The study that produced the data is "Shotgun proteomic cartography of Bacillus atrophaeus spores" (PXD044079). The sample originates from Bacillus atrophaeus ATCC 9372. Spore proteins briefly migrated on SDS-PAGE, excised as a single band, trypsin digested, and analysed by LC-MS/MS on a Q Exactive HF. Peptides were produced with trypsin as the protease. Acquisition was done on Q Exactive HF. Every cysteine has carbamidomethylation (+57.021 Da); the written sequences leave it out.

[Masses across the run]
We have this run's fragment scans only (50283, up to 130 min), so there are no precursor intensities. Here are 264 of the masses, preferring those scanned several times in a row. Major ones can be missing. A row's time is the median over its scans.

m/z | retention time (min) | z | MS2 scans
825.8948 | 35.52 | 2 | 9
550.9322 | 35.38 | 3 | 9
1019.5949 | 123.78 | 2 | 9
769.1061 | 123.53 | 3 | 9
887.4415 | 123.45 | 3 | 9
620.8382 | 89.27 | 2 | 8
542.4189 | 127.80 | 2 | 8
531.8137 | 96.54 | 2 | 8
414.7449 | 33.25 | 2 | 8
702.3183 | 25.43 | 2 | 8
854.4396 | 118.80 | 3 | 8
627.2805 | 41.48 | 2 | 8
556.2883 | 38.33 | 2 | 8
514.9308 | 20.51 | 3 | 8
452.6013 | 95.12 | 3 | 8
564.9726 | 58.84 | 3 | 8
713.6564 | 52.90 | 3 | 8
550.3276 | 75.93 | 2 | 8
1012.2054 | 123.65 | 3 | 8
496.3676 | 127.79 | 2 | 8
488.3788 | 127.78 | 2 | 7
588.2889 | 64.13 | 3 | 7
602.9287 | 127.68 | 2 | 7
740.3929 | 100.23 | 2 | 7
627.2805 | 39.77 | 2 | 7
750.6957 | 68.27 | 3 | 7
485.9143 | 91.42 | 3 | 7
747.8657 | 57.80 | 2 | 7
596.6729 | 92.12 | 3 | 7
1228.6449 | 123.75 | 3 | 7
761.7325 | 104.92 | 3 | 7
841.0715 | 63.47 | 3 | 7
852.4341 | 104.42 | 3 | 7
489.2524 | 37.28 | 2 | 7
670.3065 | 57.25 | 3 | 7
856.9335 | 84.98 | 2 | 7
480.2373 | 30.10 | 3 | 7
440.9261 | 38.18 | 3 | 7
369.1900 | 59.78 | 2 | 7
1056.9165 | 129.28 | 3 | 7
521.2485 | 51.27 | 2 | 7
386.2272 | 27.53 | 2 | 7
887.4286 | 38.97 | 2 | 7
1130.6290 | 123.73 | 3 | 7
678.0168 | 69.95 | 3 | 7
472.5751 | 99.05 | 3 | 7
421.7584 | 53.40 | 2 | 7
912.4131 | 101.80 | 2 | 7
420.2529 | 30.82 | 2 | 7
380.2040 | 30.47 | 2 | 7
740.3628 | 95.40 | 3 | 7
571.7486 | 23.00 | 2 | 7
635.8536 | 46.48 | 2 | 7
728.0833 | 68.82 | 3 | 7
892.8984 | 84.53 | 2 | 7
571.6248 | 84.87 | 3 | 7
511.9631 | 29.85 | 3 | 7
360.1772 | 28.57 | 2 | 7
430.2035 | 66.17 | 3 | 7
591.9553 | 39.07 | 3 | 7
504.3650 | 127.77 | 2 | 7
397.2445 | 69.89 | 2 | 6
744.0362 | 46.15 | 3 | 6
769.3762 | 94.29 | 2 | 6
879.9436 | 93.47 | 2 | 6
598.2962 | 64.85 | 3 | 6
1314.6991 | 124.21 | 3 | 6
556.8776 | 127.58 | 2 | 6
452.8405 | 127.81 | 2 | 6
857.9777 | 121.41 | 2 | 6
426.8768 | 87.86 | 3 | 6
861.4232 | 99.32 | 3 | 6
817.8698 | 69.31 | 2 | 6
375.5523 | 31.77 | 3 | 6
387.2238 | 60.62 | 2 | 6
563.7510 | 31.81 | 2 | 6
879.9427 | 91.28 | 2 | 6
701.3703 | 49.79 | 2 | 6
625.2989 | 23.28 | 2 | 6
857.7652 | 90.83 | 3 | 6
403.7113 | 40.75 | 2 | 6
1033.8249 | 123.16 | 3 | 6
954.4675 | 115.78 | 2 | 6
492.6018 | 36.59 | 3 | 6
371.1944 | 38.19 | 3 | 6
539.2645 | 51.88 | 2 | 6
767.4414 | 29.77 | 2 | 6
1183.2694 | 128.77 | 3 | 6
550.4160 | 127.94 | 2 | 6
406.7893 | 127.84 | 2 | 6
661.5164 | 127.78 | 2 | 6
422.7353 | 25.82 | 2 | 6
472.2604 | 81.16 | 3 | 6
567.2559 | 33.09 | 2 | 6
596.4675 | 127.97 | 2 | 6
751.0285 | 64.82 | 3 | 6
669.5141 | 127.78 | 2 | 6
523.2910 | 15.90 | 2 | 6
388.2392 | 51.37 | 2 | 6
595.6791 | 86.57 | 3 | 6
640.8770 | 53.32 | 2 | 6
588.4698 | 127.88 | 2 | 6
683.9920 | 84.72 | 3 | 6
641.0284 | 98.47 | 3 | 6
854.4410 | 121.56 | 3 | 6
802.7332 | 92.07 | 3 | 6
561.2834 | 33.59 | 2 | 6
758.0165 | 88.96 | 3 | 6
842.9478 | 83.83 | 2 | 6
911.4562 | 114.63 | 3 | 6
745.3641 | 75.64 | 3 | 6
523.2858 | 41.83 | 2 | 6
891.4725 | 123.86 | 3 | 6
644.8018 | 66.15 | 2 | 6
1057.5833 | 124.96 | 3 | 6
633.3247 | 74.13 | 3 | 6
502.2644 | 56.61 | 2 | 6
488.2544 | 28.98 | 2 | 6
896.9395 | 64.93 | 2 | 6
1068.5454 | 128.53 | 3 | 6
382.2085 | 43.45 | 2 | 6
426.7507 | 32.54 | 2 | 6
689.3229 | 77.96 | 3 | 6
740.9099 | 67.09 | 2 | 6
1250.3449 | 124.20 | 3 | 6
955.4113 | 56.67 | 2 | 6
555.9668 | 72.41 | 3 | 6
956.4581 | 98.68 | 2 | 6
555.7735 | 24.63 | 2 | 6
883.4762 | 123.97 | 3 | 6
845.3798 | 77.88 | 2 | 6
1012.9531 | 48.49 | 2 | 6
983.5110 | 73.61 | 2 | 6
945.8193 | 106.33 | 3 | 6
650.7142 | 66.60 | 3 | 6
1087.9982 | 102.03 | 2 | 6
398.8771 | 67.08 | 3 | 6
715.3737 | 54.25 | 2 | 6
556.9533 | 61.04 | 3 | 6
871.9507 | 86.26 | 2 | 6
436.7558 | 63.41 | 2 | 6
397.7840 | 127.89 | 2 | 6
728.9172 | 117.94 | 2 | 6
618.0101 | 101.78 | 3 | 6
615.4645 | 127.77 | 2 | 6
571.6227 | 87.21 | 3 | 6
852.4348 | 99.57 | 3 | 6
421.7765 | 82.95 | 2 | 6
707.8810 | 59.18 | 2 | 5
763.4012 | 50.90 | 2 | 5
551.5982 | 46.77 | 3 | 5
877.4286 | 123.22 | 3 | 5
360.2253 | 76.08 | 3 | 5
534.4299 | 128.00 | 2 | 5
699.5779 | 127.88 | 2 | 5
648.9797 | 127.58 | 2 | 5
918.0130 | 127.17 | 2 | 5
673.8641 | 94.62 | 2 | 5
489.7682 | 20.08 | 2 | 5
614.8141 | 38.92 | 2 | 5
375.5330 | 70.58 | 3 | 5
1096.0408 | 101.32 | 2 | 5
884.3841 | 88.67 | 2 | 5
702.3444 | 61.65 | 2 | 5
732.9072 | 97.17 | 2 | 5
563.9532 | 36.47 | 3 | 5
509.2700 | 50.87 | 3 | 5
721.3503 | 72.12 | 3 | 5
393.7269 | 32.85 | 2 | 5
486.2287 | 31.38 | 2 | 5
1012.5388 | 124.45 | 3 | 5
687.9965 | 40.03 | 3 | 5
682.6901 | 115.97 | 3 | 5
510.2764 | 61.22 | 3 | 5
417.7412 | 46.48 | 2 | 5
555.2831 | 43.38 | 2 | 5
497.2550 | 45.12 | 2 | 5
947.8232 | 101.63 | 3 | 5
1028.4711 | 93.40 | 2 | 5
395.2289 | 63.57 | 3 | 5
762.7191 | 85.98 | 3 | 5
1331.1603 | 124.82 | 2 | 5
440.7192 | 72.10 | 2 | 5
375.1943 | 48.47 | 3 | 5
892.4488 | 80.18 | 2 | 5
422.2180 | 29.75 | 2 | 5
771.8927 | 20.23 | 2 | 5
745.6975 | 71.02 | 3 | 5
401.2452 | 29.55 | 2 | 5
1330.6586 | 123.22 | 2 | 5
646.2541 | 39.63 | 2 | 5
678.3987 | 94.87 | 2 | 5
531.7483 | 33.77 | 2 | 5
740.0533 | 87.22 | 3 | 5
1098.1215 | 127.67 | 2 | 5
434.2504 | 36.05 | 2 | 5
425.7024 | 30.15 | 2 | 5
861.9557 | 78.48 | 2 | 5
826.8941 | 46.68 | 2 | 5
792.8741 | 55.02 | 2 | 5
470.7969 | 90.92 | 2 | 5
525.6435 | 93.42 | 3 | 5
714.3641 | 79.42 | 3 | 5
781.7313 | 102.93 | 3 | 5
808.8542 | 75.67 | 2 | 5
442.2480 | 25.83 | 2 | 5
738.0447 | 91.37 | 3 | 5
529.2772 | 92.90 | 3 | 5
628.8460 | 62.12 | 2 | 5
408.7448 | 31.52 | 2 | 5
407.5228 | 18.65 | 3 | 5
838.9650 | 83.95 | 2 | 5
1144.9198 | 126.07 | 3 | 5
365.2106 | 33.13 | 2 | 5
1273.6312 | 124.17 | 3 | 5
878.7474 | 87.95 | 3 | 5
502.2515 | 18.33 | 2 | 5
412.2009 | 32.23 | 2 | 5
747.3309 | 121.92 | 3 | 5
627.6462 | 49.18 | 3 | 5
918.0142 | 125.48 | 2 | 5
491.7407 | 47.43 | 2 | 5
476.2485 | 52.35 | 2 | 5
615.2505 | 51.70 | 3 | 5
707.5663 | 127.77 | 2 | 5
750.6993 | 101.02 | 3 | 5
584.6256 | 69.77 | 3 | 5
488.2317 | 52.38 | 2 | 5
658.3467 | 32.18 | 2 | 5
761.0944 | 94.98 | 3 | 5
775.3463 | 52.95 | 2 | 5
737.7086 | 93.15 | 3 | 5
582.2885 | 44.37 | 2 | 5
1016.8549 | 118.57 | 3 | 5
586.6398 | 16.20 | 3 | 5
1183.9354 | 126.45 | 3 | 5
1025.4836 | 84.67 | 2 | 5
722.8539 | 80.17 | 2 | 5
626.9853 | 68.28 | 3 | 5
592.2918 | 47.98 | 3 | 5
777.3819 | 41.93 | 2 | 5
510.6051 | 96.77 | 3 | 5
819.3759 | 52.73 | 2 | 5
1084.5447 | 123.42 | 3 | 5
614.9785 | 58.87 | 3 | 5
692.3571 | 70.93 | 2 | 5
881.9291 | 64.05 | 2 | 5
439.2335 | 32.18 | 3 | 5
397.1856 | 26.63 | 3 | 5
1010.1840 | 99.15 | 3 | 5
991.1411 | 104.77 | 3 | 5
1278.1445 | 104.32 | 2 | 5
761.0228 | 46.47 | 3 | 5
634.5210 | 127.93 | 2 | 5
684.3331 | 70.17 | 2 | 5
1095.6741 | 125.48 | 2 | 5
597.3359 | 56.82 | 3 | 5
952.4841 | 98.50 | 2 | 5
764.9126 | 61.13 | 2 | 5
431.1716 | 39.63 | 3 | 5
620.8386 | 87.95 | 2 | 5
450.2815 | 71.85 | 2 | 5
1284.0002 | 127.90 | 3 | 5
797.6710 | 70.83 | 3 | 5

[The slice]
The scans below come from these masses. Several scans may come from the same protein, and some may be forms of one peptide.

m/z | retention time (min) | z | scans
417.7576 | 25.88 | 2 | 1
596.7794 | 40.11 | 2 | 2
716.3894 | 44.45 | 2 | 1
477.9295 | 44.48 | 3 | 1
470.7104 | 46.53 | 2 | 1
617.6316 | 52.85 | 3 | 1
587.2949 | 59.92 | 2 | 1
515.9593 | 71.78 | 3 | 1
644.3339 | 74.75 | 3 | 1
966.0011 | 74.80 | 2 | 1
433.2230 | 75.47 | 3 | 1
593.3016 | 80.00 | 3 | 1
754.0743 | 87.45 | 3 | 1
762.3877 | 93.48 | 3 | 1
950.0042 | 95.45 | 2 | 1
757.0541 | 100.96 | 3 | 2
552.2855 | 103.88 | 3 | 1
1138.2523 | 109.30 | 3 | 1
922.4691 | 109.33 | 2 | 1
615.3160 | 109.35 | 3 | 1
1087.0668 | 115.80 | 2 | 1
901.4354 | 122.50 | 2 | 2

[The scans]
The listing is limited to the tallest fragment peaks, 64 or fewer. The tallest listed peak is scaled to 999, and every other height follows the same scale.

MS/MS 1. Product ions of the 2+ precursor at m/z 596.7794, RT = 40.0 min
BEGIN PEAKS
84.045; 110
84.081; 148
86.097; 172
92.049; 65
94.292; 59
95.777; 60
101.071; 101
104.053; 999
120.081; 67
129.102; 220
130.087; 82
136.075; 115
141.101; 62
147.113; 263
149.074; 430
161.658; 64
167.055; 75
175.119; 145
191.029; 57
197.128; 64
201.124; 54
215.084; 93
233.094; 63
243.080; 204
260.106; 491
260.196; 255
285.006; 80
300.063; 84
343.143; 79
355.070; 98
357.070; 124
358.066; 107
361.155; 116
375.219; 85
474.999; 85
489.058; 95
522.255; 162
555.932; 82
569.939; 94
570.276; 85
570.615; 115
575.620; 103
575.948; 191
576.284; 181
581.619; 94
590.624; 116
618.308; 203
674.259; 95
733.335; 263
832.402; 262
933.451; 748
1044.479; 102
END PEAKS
Potential peptides:
1. MQTVDNEDIK	0.99
From: Band 7 domain-containing protein (BATR1942_06930, A0ABM5LX77)
Assignments: 147.113 y1+, 260.196 y2+, 375.219 y3+, 618.308 y5+, 733.335 y6+, 832.402 y7+, 933.451 y8+, 260.106 b2+, 361.155 b3+, 129.102 y1-H2O+, 130.087 y1-NH3+, 1044.479 y9-NH3+, 522.255 y9-H2O++, 243.080 b2-NH3+, 343.143 b3-H2O+, 201.124 internal TV, 84.045 imm E-H2O, 84.081 imm K-NH3, 86.097 imm L/I, 101.071 imm Q, 104.053 imm M

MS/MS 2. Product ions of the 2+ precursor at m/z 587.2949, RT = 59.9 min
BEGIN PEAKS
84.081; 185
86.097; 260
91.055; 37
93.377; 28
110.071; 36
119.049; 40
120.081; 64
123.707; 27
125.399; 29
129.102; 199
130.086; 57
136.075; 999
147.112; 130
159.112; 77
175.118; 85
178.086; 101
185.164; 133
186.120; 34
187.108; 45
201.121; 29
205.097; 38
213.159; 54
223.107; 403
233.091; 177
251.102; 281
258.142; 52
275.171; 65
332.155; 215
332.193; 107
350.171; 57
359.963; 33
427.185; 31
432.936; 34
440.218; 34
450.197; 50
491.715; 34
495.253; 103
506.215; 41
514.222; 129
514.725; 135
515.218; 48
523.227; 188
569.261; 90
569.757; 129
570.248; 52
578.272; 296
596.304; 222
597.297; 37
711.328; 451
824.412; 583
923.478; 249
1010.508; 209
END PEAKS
Potential peptides:
1. YSVIDTYGQK	0.99
From: Band 7 domain-containing protein (BATR1942_06930, A0ABM5LX77)
Assignments: 147.112 y1+, 275.171 y2+, 332.193 y3+, 495.253 y4+, 596.304 y5+, 711.328 y6+, 824.412 y7+, 923.478 y8+, 1010.508 y9+, 251.102 b2+, 350.171 b3+, 578.272 b5+, 129.102 y1-H2O+, 130.086 y1-NH3+, 258.142 y2-NH3+, 233.091 b2-H2O+, 332.155 b3-H2O+, 223.107 a2+, 159.112 internal SV-CO, 185.164 internal VI-CO, 187.108 internal SV, 213.159 internal VI, 450.197 internal TYGQ, 84.081 imm K-NH3, 86.097 imm L/I, 136.075 imm Y

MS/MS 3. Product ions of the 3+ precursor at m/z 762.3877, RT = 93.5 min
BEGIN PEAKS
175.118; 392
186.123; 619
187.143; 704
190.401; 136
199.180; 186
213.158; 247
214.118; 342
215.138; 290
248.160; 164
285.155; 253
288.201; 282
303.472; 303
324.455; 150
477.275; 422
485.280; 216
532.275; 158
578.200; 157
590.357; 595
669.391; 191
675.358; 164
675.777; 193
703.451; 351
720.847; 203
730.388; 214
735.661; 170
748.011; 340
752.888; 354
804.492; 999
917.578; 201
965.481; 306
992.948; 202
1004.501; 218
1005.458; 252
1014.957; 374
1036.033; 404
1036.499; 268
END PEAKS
Potential peptides:
1. TLEDRNFEM(ox)DTLTLLSSKR	0.90
From: Aspartate-semialdehyde dehydrogenase (asd, A0ABM5LWQ0)
Assignments: 175.118 y1+, 477.275 y4+, 590.357 y5+, 703.451 y6+, 804.492 y7+, 917.578 y8+, 215.138 b2+, 1005.458 b8+, 675.777 b11-H2O++, 187.143 a2+

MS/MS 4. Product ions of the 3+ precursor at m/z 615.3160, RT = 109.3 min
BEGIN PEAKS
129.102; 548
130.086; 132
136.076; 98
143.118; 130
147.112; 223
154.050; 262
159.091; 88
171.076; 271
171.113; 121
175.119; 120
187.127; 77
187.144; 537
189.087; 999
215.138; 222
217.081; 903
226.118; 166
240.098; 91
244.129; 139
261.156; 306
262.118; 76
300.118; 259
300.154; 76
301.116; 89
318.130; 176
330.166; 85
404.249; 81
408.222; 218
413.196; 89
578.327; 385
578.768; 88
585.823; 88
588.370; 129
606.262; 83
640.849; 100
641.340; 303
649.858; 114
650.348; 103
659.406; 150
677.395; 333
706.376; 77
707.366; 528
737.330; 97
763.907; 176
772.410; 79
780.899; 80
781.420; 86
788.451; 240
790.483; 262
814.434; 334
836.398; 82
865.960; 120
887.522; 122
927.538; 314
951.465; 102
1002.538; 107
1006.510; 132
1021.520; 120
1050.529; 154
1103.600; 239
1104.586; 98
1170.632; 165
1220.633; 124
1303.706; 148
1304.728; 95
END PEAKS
Potential peptides:
1. SETLDQGWHLVGLFNK	0.99
From: Band 7 domain-containing protein (BATR1942_06930, A0ABM5LX77)
Assignments: 147.112 y1+, 261.156 y2+, 408.222 y3+, 578.327 y5+, 677.395 y6+, 790.483 y7+, 927.538 y8+, 1170.632 y10+, 585.823 y10++, 649.858 y11++, 707.366 y12++, 763.907 y13++, 814.434 y14++, 217.081 b2+, 318.130 b3+, 129.102 y1-H2O+, 130.086 y1-NH3+, 244.129 y2-NH3+, 641.340 y11-NH3++, 300.118 b3-H2O+, 413.196 b4-H2O+, 189.087 a2+, 187.144 internal TL-CO, 215.138 internal TL, 262.118 internal FN, 301.116 internal DQG, 330.166 internal TLD, 159.091 imm W
Looks chimeric with: IGIEQSLTDVEAALKEK, charge 3, m/z 615.34; its peaks: 171.113 b2+, 404.249 y3+, 588.370 y5+, 659.406 y6+, 788.451 y7+, 887.522 y8+, 1002.538 y9+, 1303.706 y12+

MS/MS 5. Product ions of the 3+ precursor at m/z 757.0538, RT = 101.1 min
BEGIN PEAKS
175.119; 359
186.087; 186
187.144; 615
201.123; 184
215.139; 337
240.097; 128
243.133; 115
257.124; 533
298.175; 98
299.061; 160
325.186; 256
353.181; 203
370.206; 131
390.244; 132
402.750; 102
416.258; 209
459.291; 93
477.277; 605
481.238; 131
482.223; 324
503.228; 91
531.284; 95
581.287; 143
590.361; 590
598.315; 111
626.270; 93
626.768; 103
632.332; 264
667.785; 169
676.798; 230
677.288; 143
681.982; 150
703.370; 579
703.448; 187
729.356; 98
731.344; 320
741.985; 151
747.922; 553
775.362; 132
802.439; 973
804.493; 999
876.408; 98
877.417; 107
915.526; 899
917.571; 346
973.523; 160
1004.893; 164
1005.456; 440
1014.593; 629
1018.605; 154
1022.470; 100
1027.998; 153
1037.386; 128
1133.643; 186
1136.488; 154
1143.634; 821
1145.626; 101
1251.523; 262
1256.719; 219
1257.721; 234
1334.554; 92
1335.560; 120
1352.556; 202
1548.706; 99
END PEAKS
Relative to scan 3, the neutral mass is about 16.00 Da lighter. Shared peaks include that scan's b2+, b8+, y1+, y4+, y5+, y6+, y7+ and y8+.
Potential peptides:
1. TLEDRNFEMDTLTLLSSKR	0.99
From: Aspartate-semialdehyde dehydrogenase (asd, A0ABM5LWQ0)
Assignments: 175.119 y1+, 390.244 y3+, 477.277 y4+, 590.361 y5+, 703.448 y6+, 804.493 y7+, 402.750 y7++, 917.571 y8+, 459.291 y8++, 1018.605 y9+, 1133.643 y10+, 1027.998 y17++, 215.139 b2+, 729.356 b6+, 876.408 b7+, 1005.456 b8+, 503.228 b8++, 1136.488 b9+, 1251.523 b10+, 626.270 b10++, 1352.556 b11+, 676.798 b11++, 1334.554 b11-H2O+, 1335.560 b11-NH3+, 667.785 b11-H2O++, 1548.706 b13-H2O+, 187.144 a2+, 201.123 internal LS, 243.133 internal LE, 626.768 b10++ isotope, 877.417 b7+ isotope
Looks chimeric with: QGAIEVLVATDVAAR, charge 2, m/z 756.92; its peaks: 186.087 b2+, 257.124 b3+, 370.206 b4+, 416.258 y4+, 531.284 y5+, 598.315 b6+, 632.332 y6+, 703.370 y7+, 802.439 y8+, 915.526 y9+, 1014.593 y10+, 1143.634 y11+, 1256.719 y12+

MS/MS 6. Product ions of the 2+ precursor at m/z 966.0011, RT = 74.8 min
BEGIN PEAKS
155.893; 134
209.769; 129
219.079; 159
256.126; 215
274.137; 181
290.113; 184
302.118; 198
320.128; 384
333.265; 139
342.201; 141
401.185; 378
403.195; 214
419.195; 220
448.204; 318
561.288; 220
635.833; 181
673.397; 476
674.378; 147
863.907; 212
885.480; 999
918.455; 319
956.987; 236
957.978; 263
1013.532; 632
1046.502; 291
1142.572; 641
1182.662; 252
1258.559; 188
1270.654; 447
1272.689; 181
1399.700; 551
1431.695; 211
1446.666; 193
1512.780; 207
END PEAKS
Potential peptides:
1. SMTVLEKEQPDLINASR	0.99
From: Signal recognition particle protein (ffh, A0ABN3Z955)
Assignments: 673.397 y6+, 885.480 y8+, 1013.532 y9+, 1142.572 y10+, 1270.654 y11+, 635.833 y11++, 1399.700 y12+, 1512.780 y13+, 219.079 b2+, 320.128 b3+, 419.195 b4+, 918.455 b8+, 1046.502 b9+, 302.118 b3-H2O+, 401.185 b4-H2O+, 956.987 prec-H2O++, 342.201 internal VLE

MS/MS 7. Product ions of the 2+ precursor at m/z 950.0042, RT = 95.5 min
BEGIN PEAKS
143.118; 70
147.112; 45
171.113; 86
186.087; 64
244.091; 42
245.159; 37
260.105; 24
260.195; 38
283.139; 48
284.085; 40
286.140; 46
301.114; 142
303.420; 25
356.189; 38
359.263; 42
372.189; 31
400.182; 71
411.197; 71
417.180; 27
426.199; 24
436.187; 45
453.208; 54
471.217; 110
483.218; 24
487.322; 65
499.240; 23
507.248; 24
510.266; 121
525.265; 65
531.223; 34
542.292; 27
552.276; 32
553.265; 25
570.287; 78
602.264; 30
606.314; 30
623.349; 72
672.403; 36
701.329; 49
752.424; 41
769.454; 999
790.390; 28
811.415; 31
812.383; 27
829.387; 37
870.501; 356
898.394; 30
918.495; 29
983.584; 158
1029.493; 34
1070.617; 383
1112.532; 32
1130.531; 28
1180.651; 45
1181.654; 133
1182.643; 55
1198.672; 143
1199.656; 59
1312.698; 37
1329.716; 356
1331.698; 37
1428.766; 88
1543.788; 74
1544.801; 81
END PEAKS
Potential peptides:
1. AVGQDVMQSLTPGQQVIK	0.99
From: Signal recognition particle protein (ffh, A0ABN3Z955)
Assignments: 147.112 y1+, 260.195 y2+, 359.263 y3+, 487.322 y4+, 672.403 y6+, 769.454 y7+, 870.501 y8+, 983.584 y9+, 1070.617 y10+, 1198.672 y11+, 1329.716 y12+, 1428.766 y13+, 1543.788 y14+, 171.113 b2+, 356.189 b4+, 471.217 b5+, 570.287 b6+, 701.329 b7+, 829.387 b8+, 1029.493 b10+, 1130.531 b11+, 752.424 y7-NH3+, 1180.651 y11-H2O+, 1181.654 y11-NH3+, 1312.698 y12-NH3+, 453.208 b5-H2O+, 552.276 b6-H2O+, 553.265 b6-NH3+, 898.394 b9-H2O+, 1112.532 b11-H2O+, 143.118 a2+, 542.292 a6+, 186.087 internal GQ, 244.091 internal QD, 260.105 internal MQ, 283.139 internal PGQ, 301.114 internal GQD, 400.182 internal VGQD, 411.197 internal PGQQ, 510.266 internal PGQQV, 623.349 internal PGQQVI, 1544.801 y14+ isotope

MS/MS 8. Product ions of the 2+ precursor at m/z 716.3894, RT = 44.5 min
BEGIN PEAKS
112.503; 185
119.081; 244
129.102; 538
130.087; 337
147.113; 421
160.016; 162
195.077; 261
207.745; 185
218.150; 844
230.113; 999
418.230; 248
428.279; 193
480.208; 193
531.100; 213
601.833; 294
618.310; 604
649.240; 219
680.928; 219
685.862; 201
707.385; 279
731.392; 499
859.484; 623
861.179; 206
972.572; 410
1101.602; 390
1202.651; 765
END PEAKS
Potential peptides:
1. TQTEIKIAEAEAK	0.99
From: Band 7 domain-containing protein (BATR1942_06930, A0ABM5LX77)
Assignments: 147.113 y1+, 218.150 y2+, 418.230 y4+, 618.310 y6+, 731.392 y7+, 859.484 y8+, 972.572 y9+, 1101.602 y10+, 1202.651 y11+, 601.833 y11++, 230.113 b2+, 129.102 y1-H2O+, 130.087 y1-NH3+, 707.385 prec-H2O++

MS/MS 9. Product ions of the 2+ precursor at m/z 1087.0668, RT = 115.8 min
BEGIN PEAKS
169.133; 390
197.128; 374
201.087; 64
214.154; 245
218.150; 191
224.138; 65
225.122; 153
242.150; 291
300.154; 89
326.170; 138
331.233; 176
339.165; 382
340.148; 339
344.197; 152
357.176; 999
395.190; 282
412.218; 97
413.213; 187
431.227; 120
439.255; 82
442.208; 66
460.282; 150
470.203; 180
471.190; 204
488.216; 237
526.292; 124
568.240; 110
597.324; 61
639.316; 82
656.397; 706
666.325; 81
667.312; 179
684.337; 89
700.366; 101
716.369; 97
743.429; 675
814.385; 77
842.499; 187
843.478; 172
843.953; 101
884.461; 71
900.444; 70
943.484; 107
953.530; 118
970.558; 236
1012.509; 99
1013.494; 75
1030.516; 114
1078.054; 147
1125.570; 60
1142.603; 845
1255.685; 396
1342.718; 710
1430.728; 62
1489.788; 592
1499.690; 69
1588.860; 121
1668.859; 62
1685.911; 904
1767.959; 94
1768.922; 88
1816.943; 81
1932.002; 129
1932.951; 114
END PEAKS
Potential peptides:
1. QLDMPVFSLGDQVSPVEIAK	0.99
From: Signal recognition particle protein (ffh, A0ABN3Z955)
Assignments: 218.150 y2+, 331.233 y3+, 656.397 y6+, 743.429 y7+, 842.499 y8+, 970.558 y9+, 1142.603 y11+, 1255.685 y12+, 1342.718 y13+, 1489.788 y14+, 1588.860 y15+, 1685.911 y16+, 1816.943 y17+, 242.150 b2+, 357.176 b3+, 488.216 b4+, 684.337 b6+, 953.530 y9-NH3+, 1125.570 y11-NH3+, 224.138 b2-H2O+, 225.122 b2-NH3+, 339.165 b3-H2O+, 340.148 b3-NH3+, 470.203 b4-H2O+, 471.190 b4-NH3+, 568.240 b5-NH3+, 666.325 b6-H2O+, 667.312 b6-NH3+, 814.385 b7-NH3+, 214.154 a2+, 1078.054 prec-H2O++, 169.133 internal PV-CO, 197.128 internal PV, 326.170 internal PVE, 344.197 internal PVF, 412.218 internal QVSP, 431.227 internal PVFS, 439.255 internal PVEI

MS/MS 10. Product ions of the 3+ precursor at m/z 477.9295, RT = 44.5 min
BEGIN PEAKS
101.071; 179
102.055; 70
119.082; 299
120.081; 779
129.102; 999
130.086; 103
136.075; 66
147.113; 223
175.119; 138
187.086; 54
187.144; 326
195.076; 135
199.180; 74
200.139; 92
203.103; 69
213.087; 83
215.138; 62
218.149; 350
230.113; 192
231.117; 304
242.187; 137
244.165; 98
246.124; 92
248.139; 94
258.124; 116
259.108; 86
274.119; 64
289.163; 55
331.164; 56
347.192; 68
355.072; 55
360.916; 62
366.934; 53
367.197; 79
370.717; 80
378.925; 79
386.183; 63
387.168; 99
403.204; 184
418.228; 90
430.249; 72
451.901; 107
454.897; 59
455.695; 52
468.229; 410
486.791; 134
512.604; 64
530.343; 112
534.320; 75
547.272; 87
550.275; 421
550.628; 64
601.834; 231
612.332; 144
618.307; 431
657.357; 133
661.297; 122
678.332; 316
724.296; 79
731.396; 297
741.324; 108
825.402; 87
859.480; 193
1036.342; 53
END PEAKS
Same neutral mass as scan 8, in a different charge state and at about the same time. The peaks in common include scan 8's b2+, y1+, y2+, y4+, y6+, y7+, y8+ and y11++.
Potential peptides:
1. TQTEIKIAEAEAK	0.99
From: Band 7 domain-containing protein (BATR1942_06930, A0ABM5LX77)
Assignments: 147.113 y1+, 218.149 y2+, 347.192 y3+, 418.228 y4+, 547.272 y5+, 618.307 y6+, 731.396 y7+, 859.480 y8+, 430.249 y8++, 486.791 y9++, 601.834 y11++, 230.113 b2+, 331.164 b3+, 129.102 y1-H2O+, 130.086 y1-NH3+, 200.139 y2-H2O+, 657.357 y12-NH3++, 213.087 b2-NH3+, 101.071 imm Q, 102.055 imm E

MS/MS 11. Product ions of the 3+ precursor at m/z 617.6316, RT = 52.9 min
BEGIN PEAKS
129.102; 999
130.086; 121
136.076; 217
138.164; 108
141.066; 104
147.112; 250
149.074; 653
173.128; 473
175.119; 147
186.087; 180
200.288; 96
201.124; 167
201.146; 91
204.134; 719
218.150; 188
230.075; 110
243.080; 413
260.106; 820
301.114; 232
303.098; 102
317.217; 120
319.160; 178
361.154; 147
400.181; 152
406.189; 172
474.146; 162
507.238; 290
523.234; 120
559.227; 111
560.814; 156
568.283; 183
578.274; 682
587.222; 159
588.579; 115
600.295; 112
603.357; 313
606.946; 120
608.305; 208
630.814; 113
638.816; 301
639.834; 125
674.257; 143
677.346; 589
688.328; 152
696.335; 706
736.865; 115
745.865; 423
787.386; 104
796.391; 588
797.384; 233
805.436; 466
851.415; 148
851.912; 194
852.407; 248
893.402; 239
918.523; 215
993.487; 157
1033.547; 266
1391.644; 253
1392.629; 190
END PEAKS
Relative to scan 1, the neutral mass is about 658.33 Da heavier. Shared peaks include scan 1's b2+, b3+ and y1+. Shifted by that mass: that scan's y2+ to 918.523 (y9+ here), y3+ to 1033.547 (y10+ here), y6+ to 1391.644 (y13+ here).
Potential peptides:
1. MQTVDNEDIKVATSDGK	0.99
From: Band 7 domain-containing protein (BATR1942_06930, A0ABM5LX77)
Assignments: 147.112 y1+, 204.134 y2+, 319.160 y3+, 406.189 y4+, 507.238 y5+, 578.274 y6+, 677.346 y7+, 805.436 y8+, 918.523 y9+, 1033.547 y10+, 638.816 y12++, 1391.644 y13+, 696.335 y13++, 745.865 y14++, 796.391 y15++, 260.106 b2+, 361.154 b3+, 129.102 y1-H2O+, 130.086 y1-NH3+, 736.865 y14-H2O++, 787.386 y15-H2O++, 851.415 y16-H2O++, 851.912 y16-NH3++, 243.080 b2-NH3+, 173.128 internal TV-CO, 201.124 internal TV, 230.075 internal DN, 474.146 internal DNED, 852.407 y16-NH3++ isotope

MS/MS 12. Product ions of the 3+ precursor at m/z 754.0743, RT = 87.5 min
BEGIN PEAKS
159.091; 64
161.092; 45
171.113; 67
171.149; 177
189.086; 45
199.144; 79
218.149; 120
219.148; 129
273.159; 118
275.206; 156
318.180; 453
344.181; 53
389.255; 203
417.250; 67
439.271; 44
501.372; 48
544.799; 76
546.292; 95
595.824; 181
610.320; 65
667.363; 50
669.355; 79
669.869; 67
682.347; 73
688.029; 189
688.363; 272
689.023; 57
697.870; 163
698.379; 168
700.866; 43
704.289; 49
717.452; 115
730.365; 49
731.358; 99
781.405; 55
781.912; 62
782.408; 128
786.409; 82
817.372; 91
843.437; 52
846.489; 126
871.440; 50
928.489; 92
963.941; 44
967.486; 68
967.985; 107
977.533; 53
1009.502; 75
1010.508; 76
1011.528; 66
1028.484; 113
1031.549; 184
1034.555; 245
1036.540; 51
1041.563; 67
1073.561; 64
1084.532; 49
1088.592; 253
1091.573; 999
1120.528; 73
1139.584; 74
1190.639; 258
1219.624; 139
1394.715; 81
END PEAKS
Potential peptides:
1. VVKEELTELMGGEESKIAVAK	0.90
From: Signal recognition particle protein (ffh, A0ABN3Z955)
Assignments: 218.149 y2+, 1088.592 y11+, 544.799 y11++, 1219.624 y12+, 610.320 y12++, 781.912 y15++, 967.486 y18++, 1031.549 y19++, 688.029 y19+++, 199.144 b2+, 928.489 b8+, 1041.563 b9+, 871.440 b16-H2O++, 171.149 a2+, 688.363 y19+++ isotope, 967.985 y18++ isotope

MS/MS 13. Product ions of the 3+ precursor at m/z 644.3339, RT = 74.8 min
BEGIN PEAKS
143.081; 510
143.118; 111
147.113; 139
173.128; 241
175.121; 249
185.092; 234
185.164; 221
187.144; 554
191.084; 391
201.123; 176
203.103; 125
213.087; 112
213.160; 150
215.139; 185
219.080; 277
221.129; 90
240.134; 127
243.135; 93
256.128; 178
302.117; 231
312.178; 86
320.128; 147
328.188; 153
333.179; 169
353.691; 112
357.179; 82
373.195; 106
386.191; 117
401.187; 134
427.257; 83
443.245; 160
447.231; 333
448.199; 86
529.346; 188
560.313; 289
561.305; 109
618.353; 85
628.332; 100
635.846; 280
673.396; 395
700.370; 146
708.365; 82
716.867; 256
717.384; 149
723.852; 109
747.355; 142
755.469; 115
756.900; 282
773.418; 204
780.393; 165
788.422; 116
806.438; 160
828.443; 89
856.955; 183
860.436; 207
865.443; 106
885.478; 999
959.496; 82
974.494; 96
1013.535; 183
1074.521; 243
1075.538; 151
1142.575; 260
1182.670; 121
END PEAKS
Same neutral mass as scan 6, at another charge and at about the same time. Shared peaks include that scan's b2+, b3+, y6+, y8+, y9+, y10+ and y11++.
Potential peptides:
1. SMTVLEKEQPDLINASR	0.99
From: Signal recognition particle protein (ffh, A0ABN3Z955)
Assignments: 175.121 y1+, 447.231 y4+, 560.313 y5+, 673.396 y6+, 788.422 y7+, 885.478 y8+, 443.245 y8++, 1013.535 y9+, 1142.575 y10+, 635.846 y11++, 700.370 y12++, 756.900 y13++, 806.438 y14++, 856.955 y15++, 219.080 b2+, 320.128 b3+, 302.117 b3-H2O+, 401.187 b4-H2O+, 191.084 a2+, 173.128 internal TV-CO, 185.092 internal PD-CO, 185.164 internal VL-CO, 201.123 internal TV, 213.087 internal PD, 213.160 internal VL, 215.139 internal LE-CO, 243.135 internal LE

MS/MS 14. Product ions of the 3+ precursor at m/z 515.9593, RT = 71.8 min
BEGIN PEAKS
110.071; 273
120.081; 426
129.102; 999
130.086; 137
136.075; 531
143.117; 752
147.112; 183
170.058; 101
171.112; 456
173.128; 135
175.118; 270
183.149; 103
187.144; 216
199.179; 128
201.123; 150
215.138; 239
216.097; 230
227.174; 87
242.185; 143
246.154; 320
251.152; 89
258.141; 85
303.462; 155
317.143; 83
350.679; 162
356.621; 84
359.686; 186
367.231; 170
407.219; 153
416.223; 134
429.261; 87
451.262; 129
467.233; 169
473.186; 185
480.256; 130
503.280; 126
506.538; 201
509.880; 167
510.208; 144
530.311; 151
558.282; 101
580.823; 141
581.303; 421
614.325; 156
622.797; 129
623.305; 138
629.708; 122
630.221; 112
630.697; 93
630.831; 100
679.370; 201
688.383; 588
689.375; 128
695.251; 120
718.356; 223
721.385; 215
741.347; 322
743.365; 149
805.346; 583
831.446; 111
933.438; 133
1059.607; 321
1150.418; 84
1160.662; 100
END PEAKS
Potential peptides:
1. AVTNTPIKFAGLGEK	0.90
From: Signal recognition particle protein (ffh, A0ABN3Z955)
Assignments: 147.112 y1+, 503.280 y5+, 721.385 y7+, 1059.607 y10+, 530.311 y10++, 1160.662 y11+, 688.383 y13++, 171.112 b2+, 129.102 y1-H2O+, 130.086 y1-NH3+, 258.141 y2-H2O+, 679.370 b7-H2O+, 143.117 a2+, 317.143 internal TNT, 120.081 imm F

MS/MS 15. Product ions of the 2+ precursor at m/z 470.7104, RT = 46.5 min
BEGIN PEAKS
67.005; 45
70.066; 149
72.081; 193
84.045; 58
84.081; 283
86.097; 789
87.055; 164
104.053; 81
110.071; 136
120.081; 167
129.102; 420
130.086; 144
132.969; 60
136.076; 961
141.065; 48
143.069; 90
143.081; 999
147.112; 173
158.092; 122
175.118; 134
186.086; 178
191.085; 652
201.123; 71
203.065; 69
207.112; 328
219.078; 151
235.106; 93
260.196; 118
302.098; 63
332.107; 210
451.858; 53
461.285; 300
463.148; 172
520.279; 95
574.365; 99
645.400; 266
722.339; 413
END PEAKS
Potential peptides:
1. SMSDEMIK	0.99
From: Band 7 domain-containing protein (BATR1942_06930, A0ABM5LX77)
Assignments: 147.112 y1+, 260.196 y2+, 520.279 y4+, 722.339 y6+, 219.078 b2+, 129.102 y1-H2O+, 130.086 y1-NH3+, 191.085 a2+, 332.107 internal SDE, 463.148 internal MSDE, 84.045 imm E-H2O, 84.081 imm K-NH3, 86.097 imm L/I, 104.053 imm M

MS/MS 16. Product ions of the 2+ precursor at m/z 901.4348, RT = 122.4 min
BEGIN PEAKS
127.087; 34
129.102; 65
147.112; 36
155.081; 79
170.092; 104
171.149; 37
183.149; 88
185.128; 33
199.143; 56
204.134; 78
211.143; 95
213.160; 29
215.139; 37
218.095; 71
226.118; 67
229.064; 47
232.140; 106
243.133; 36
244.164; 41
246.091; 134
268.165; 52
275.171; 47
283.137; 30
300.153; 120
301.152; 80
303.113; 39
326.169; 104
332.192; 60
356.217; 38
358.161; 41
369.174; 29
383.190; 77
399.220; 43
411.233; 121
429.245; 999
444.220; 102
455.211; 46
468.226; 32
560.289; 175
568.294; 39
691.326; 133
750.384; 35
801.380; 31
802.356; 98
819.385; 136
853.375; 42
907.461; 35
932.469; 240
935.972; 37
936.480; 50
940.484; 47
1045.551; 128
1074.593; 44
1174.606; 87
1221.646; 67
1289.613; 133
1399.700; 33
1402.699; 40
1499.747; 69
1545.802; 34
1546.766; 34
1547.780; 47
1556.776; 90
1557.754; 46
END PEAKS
Potential peptides:
1. NMGPLDELLQMMPGAGK	0.99
From: Signal recognition particle protein (ffh, A0ABN3Z955)
Assignments: 147.112 y1+, 204.134 y2+, 275.171 y3+, 332.192 y4+, 429.245 y5+, 560.289 y6+, 691.326 y7+, 819.385 y8+, 932.469 y9+, 1045.551 y10+, 1174.606 y11+, 1289.613 y12+, 1402.699 y13+, 1499.747 y14+, 750.384 y14++, 1556.776 y15+, 246.091 b2+, 303.113 b3+, 129.102 y1-H2O+, 802.356 y8-NH3+, 229.064 b2-NH3+, 853.375 b8-NH3+, 218.095 a2+, 127.087 internal GP-CO, 155.081 internal GP, 183.149 internal PL-CO, 211.143 internal PL, 215.139 internal EL-CO, 226.118 internal PGA, 243.133 internal EL, 268.165 internal GPL, 283.137 internal PGAG, 326.169 internal PLD, 356.217 internal ELL, 358.161 internal LDE, 383.190 internal GPLD, 455.211 internal PLDE, 568.294 internal PLDEL

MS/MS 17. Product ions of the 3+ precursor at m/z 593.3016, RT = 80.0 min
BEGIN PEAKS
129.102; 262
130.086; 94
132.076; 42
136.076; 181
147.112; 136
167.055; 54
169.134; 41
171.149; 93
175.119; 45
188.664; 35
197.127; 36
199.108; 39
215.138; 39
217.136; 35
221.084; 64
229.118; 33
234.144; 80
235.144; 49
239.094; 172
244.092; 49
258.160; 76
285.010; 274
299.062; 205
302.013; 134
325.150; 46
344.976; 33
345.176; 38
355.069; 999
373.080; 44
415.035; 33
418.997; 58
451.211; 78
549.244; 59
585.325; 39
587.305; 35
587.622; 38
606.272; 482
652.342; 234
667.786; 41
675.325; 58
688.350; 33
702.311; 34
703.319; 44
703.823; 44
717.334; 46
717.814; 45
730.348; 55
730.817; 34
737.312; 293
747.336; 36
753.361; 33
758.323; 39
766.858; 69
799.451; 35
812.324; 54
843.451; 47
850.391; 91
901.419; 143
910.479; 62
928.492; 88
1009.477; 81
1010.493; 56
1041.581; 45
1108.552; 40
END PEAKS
Against scan 12, the neutral mass is about 482.32 Da lighter. Recurring here: that scan's b8+ and b9+. Moved by the same mass: scan 12's y11+ to 606.272 (y6+ here), y12+ to 737.312 (y7+ here).
Potential peptides:
1. VVKEELTELMGGEESK	0.99
From: Signal recognition particle protein (ffh, A0ABN3Z955)
Assignments: 147.112 y1+, 234.144 y2+, 549.244 y5+, 606.272 y6+, 737.312 y7+, 850.391 y8+, 585.325 b5+, 799.451 b7+, 928.492 b8+, 1041.581 b9+, 129.102 y1-H2O+, 130.086 y1-NH3+, 345.176 y3-H2O+, 717.334 y13-H2O++, 717.814 y13-NH3++, 910.479 b8-H2O+, 171.149 a2+, 587.305 prec-H2O+++, 587.622 prec-NH3+++, 244.092 internal GGE

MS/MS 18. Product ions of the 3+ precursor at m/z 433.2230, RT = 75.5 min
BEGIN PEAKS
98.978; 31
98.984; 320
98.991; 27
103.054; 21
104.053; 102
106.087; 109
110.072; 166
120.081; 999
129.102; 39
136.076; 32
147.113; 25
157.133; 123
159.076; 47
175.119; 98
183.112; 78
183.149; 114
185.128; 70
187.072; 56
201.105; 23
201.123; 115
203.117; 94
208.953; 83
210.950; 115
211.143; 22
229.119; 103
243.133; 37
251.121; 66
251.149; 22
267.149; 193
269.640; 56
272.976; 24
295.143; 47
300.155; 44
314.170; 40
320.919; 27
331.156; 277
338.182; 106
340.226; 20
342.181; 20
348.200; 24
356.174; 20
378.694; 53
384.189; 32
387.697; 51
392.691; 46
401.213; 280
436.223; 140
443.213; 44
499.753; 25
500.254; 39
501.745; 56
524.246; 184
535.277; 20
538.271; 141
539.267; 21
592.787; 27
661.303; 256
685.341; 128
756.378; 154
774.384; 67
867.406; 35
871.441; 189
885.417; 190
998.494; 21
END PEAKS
Potential peptides:
1. LDALEAFHPER	0.99
From: Signal recognition particle protein (ffh, A0ABN3Z955)
Assignments: 175.119 y1+, 401.213 y3+, 538.271 y4+, 269.640 y4++, 685.341 y5+, 756.378 y6+, 378.694 y6++, 885.417 y7+, 443.213 y7++, 998.494 y8+, 499.753 y8++, 535.277 y9++, 592.787 y10++, 229.119 b2+, 300.155 b3+, 384.189 y3-NH3+, 867.406 y7-H2O+, 201.123 a2+, 157.133 internal AL-CO, 159.076 internal DA-CO, 185.128 internal AL, 187.072 internal DA, 243.133 internal LE, 314.170 internal ALE, 356.174 internal AFH, 110.072 imm H, 120.081 imm F
Looks chimeric with: FFMPIHGEYR, charge 3, m/z 432.88; its peaks: 295.143 b2+, 338.182 y2+, 524.246 y4+, 661.303 y5+, 774.384 y6+, 871.441 y7+

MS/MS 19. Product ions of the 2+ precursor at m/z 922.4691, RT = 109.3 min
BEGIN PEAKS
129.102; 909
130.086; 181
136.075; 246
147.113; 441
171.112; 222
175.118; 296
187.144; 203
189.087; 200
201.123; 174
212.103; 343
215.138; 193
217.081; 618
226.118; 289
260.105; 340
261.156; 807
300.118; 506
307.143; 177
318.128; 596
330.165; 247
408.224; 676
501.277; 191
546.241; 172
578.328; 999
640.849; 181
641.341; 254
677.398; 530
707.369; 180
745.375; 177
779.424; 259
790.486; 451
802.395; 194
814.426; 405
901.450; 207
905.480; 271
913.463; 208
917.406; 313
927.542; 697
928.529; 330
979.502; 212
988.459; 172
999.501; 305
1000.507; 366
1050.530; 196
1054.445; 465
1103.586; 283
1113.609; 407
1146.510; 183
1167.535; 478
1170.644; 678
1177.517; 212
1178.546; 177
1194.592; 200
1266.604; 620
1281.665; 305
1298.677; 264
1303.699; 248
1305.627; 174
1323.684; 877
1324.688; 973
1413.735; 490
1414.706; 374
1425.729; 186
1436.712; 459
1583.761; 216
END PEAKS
The same neutral mass as scan 4, in a different charge state and at about the same time. Recurring here: that scan's y3+, y5+, y6+, y7+, y8+, y10+, y12++ and y14++.
Potential peptides:
1. SETLDQGWHLVGLFNK	0.99
From: Band 7 domain-containing protein (BATR1942_06930, A0ABM5LX77)
Assignments: 147.113 y1+, 261.156 y2+, 408.224 y3+, 578.328 y5+, 677.398 y6+, 790.486 y7+, 927.542 y8+, 1113.609 y9+, 1170.644 y10+, 1298.677 y11+, 1413.735 y12+, 707.369 y12++, 814.426 y14++, 217.081 b2+, 318.128 b3+, 546.241 b5+, 917.406 b8+, 1054.445 b9+, 1167.535 b10+, 1266.604 b11+, 1436.712 b13+, 1583.761 b14+, 129.102 y1-H2O+, 130.086 y1-NH3+, 1281.665 y11-NH3+, 641.341 y11-NH3++, 300.118 b3-H2O+, 1305.627 b12-H2O+, 189.087 a2+, 913.463 prec-H2O++, 171.112 internal GL, 187.144 internal TL-CO, 215.138 internal TL, 330.165 internal TLD

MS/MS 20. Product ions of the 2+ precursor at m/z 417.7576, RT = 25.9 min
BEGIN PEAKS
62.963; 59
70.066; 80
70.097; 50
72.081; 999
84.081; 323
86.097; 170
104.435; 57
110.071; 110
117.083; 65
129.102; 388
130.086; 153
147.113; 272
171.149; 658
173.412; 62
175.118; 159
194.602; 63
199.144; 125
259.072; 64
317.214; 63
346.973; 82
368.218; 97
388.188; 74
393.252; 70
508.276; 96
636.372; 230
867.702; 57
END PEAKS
Potential peptides:
1. VVKDFVK	0.99
From: Signal recognition particle protein (ffh, A0ABN3Z955)
Assignments: 147.113 y1+, 393.252 y3+, 508.276 y4+, 636.372 y5+, 199.144 b2+, 129.102 y1-H2O+, 130.086 y1-NH3+, 171.149 a2+, 72.081 imm V, 84.081 imm K-NH3

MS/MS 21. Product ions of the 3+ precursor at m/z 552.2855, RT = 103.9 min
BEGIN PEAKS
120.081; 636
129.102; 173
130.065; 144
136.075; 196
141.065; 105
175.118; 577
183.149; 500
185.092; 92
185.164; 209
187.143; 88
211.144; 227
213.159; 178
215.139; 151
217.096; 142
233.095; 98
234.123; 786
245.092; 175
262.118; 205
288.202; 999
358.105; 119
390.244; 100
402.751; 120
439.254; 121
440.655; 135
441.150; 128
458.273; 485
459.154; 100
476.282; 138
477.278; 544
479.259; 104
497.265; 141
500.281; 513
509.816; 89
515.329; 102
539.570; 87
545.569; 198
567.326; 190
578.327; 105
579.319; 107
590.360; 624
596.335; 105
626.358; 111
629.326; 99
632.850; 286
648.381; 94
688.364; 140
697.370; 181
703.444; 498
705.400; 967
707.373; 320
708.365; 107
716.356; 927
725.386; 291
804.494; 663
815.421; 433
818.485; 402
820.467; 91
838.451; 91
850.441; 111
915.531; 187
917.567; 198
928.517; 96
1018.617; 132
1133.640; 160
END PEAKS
Against scan 5, the neutral mass is about 614.30 Da lighter. Shared peaks include scan 5's y4+, y5+, y6+, y7+, y7++, y8+, y9+ and y10+.
Potential peptides:
1. NFEMDTLTLLSSKR	0.99
From: Aspartate-semialdehyde dehydrogenase (asd, A0ABM5LWQ0)
Assignments: 175.118 y1+, 390.244 y3+, 477.278 y4+, 590.360 y5+, 703.444 y6+, 804.494 y7+, 402.751 y7++, 917.567 y8+, 1018.617 y9+, 509.816 y9++, 1133.640 y10+, 567.326 y10++, 632.850 y11++, 697.370 y12++, 262.118 b2+, 688.364 y12-H2O++, 245.092 b2-NH3+, 234.123 a2+, 120.081 imm F
Looks chimeric with: QGTPLVEIVSEPDIR, charge 3, m/z 551.63; its peaks: 288.202 y2+, 500.281 y4+, 596.335 b6+, 629.326 y5+, 716.356 y6+, 815.421 y7+

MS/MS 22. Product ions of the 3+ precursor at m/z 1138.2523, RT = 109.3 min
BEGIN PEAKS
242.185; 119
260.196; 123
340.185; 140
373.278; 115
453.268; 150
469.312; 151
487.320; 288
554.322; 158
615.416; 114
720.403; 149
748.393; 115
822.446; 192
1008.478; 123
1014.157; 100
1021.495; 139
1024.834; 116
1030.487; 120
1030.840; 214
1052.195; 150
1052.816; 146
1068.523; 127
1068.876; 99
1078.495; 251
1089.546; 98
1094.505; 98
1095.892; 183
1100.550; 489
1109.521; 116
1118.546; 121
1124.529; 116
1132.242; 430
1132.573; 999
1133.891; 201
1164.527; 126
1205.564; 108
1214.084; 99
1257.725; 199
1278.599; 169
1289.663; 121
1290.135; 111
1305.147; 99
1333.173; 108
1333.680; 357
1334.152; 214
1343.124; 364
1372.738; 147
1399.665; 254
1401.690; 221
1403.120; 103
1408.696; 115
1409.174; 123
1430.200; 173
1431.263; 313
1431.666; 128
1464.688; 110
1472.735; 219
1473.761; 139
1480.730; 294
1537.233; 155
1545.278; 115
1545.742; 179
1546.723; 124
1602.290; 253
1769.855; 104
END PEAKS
Potential peptides:
1. LPIETGHSESVYIEVDRDDATVEEIKNLLK	0.99
From: Aspartate-semialdehyde dehydrogenase (asd, A0ABM5LWQ0)
Assignments: 260.196 y2+, 373.278 y3+, 487.320 y4+, 615.416 y5+, 1257.725 y11+, 1372.738 y12+, 822.446 y14++, 1289.663 y22++, 1333.173 y23++, 1401.690 y24++, 1430.200 y25++, 1480.730 y26++, 1545.278 y27++, 1100.550 y29+++, 453.268 b4+, 554.322 b5+, 748.393 b7+, 1769.855 b16+, 1078.495 b19++, 1164.527 b21++, 1214.084 b22++, 1278.599 b23++, 1343.124 b24++, 1399.665 b25++, 242.185 y2-H2O+, 469.312 y4-H2O+, 1408.696 b13-H2O+, 1205.564 b22-NH3++, 720.403 a7+, 1132.242 prec-H2O+++, 1132.573 prec-NH3+++, 340.185 internal PIE

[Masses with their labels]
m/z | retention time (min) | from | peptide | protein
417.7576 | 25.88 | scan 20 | VVKDFVK | ffh
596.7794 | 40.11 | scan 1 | MQTVDNEDIK | Band 7 domain-containing protein (A0ABM5LX77)
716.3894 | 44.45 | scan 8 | TQTEIKIAEAEAK | Band 7 domain-containing protein (A0ABM5LX77)
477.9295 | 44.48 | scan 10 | TQTEIKIAEAEAK | Band 7 domain-containing protein (A0ABM5LX77)
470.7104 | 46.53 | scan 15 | SMSDEMIK | Band 7 domain-containing protein (A0ABM5LX77)
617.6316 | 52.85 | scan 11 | MQTVDNEDIKVATSDGK | Band 7 domain-containing protein (A0ABM5LX77)
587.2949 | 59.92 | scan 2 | YSVIDTYGQK | Band 7 domain-containing protein (A0ABM5LX77)
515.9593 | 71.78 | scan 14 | AVTNTPIKFAGLGEK | ffh
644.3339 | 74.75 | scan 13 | SMTVLEKEQPDLINASR | ffh
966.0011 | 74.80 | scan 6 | SMTVLEKEQPDLINASR | ffh
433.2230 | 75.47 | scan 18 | LDALEAFHPER | ffh
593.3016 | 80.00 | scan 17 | VVKEELTELMGGEESK | ffh
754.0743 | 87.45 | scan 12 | VVKEELTELMGGEESKIAVAK | ffh
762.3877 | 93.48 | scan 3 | TLEDRNFEM(ox)DTLTLLSSKR | asd
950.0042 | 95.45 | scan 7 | AVGQDVMQSLTPGQQVIK | ffh
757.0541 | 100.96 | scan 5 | TLEDRNFEMDTLTLLSSKR | asd
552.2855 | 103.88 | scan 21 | NFEMDTLTLLSSKR | asd
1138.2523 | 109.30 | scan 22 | LPIETGHSESVYIEVDRDDATVEEIKNLLK | asd
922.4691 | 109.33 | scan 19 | SETLDQGWHLVGLFNK | Band 7 domain-containing protein (A0ABM5LX77)
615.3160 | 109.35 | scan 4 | SETLDQGWHLVGLFNK | Band 7 domain-containing protein (A0ABM5LX77)
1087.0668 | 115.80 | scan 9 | QLDMPVFSLGDQVSPVEIAK | ffh
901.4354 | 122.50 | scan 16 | NMGPLDELLQMMPGAGK | ffh

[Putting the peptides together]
- Scans 1, 2, 4, 8, 10, 11, 15 and 19: 6 peptides of Band 7 domain-containing protein (BATR1942_06930, A0ABM5LX77). These scans cover residues 53-68, 76-92, 144-153, 207-219 and 238-245 of its 277 residues.
- Scans 3, 5, 21 and 22: 3 peptides of Aspartate-semialdehyde dehydrogenase (asd, A0ABM5LWQ0). These scans cover residues 23-41 and 244-273 of its 346 residues.
- Scans 6, 7, 9, 12, 13, 14, 16, 17, 18 and 20: 9 peptides of Signal recognition particle protein (ffh, A0ABN3Z955). These scans cover residues 48-54, 60-98, 155-174, 265-290, 343-359 and 382-398 of its 446 residues.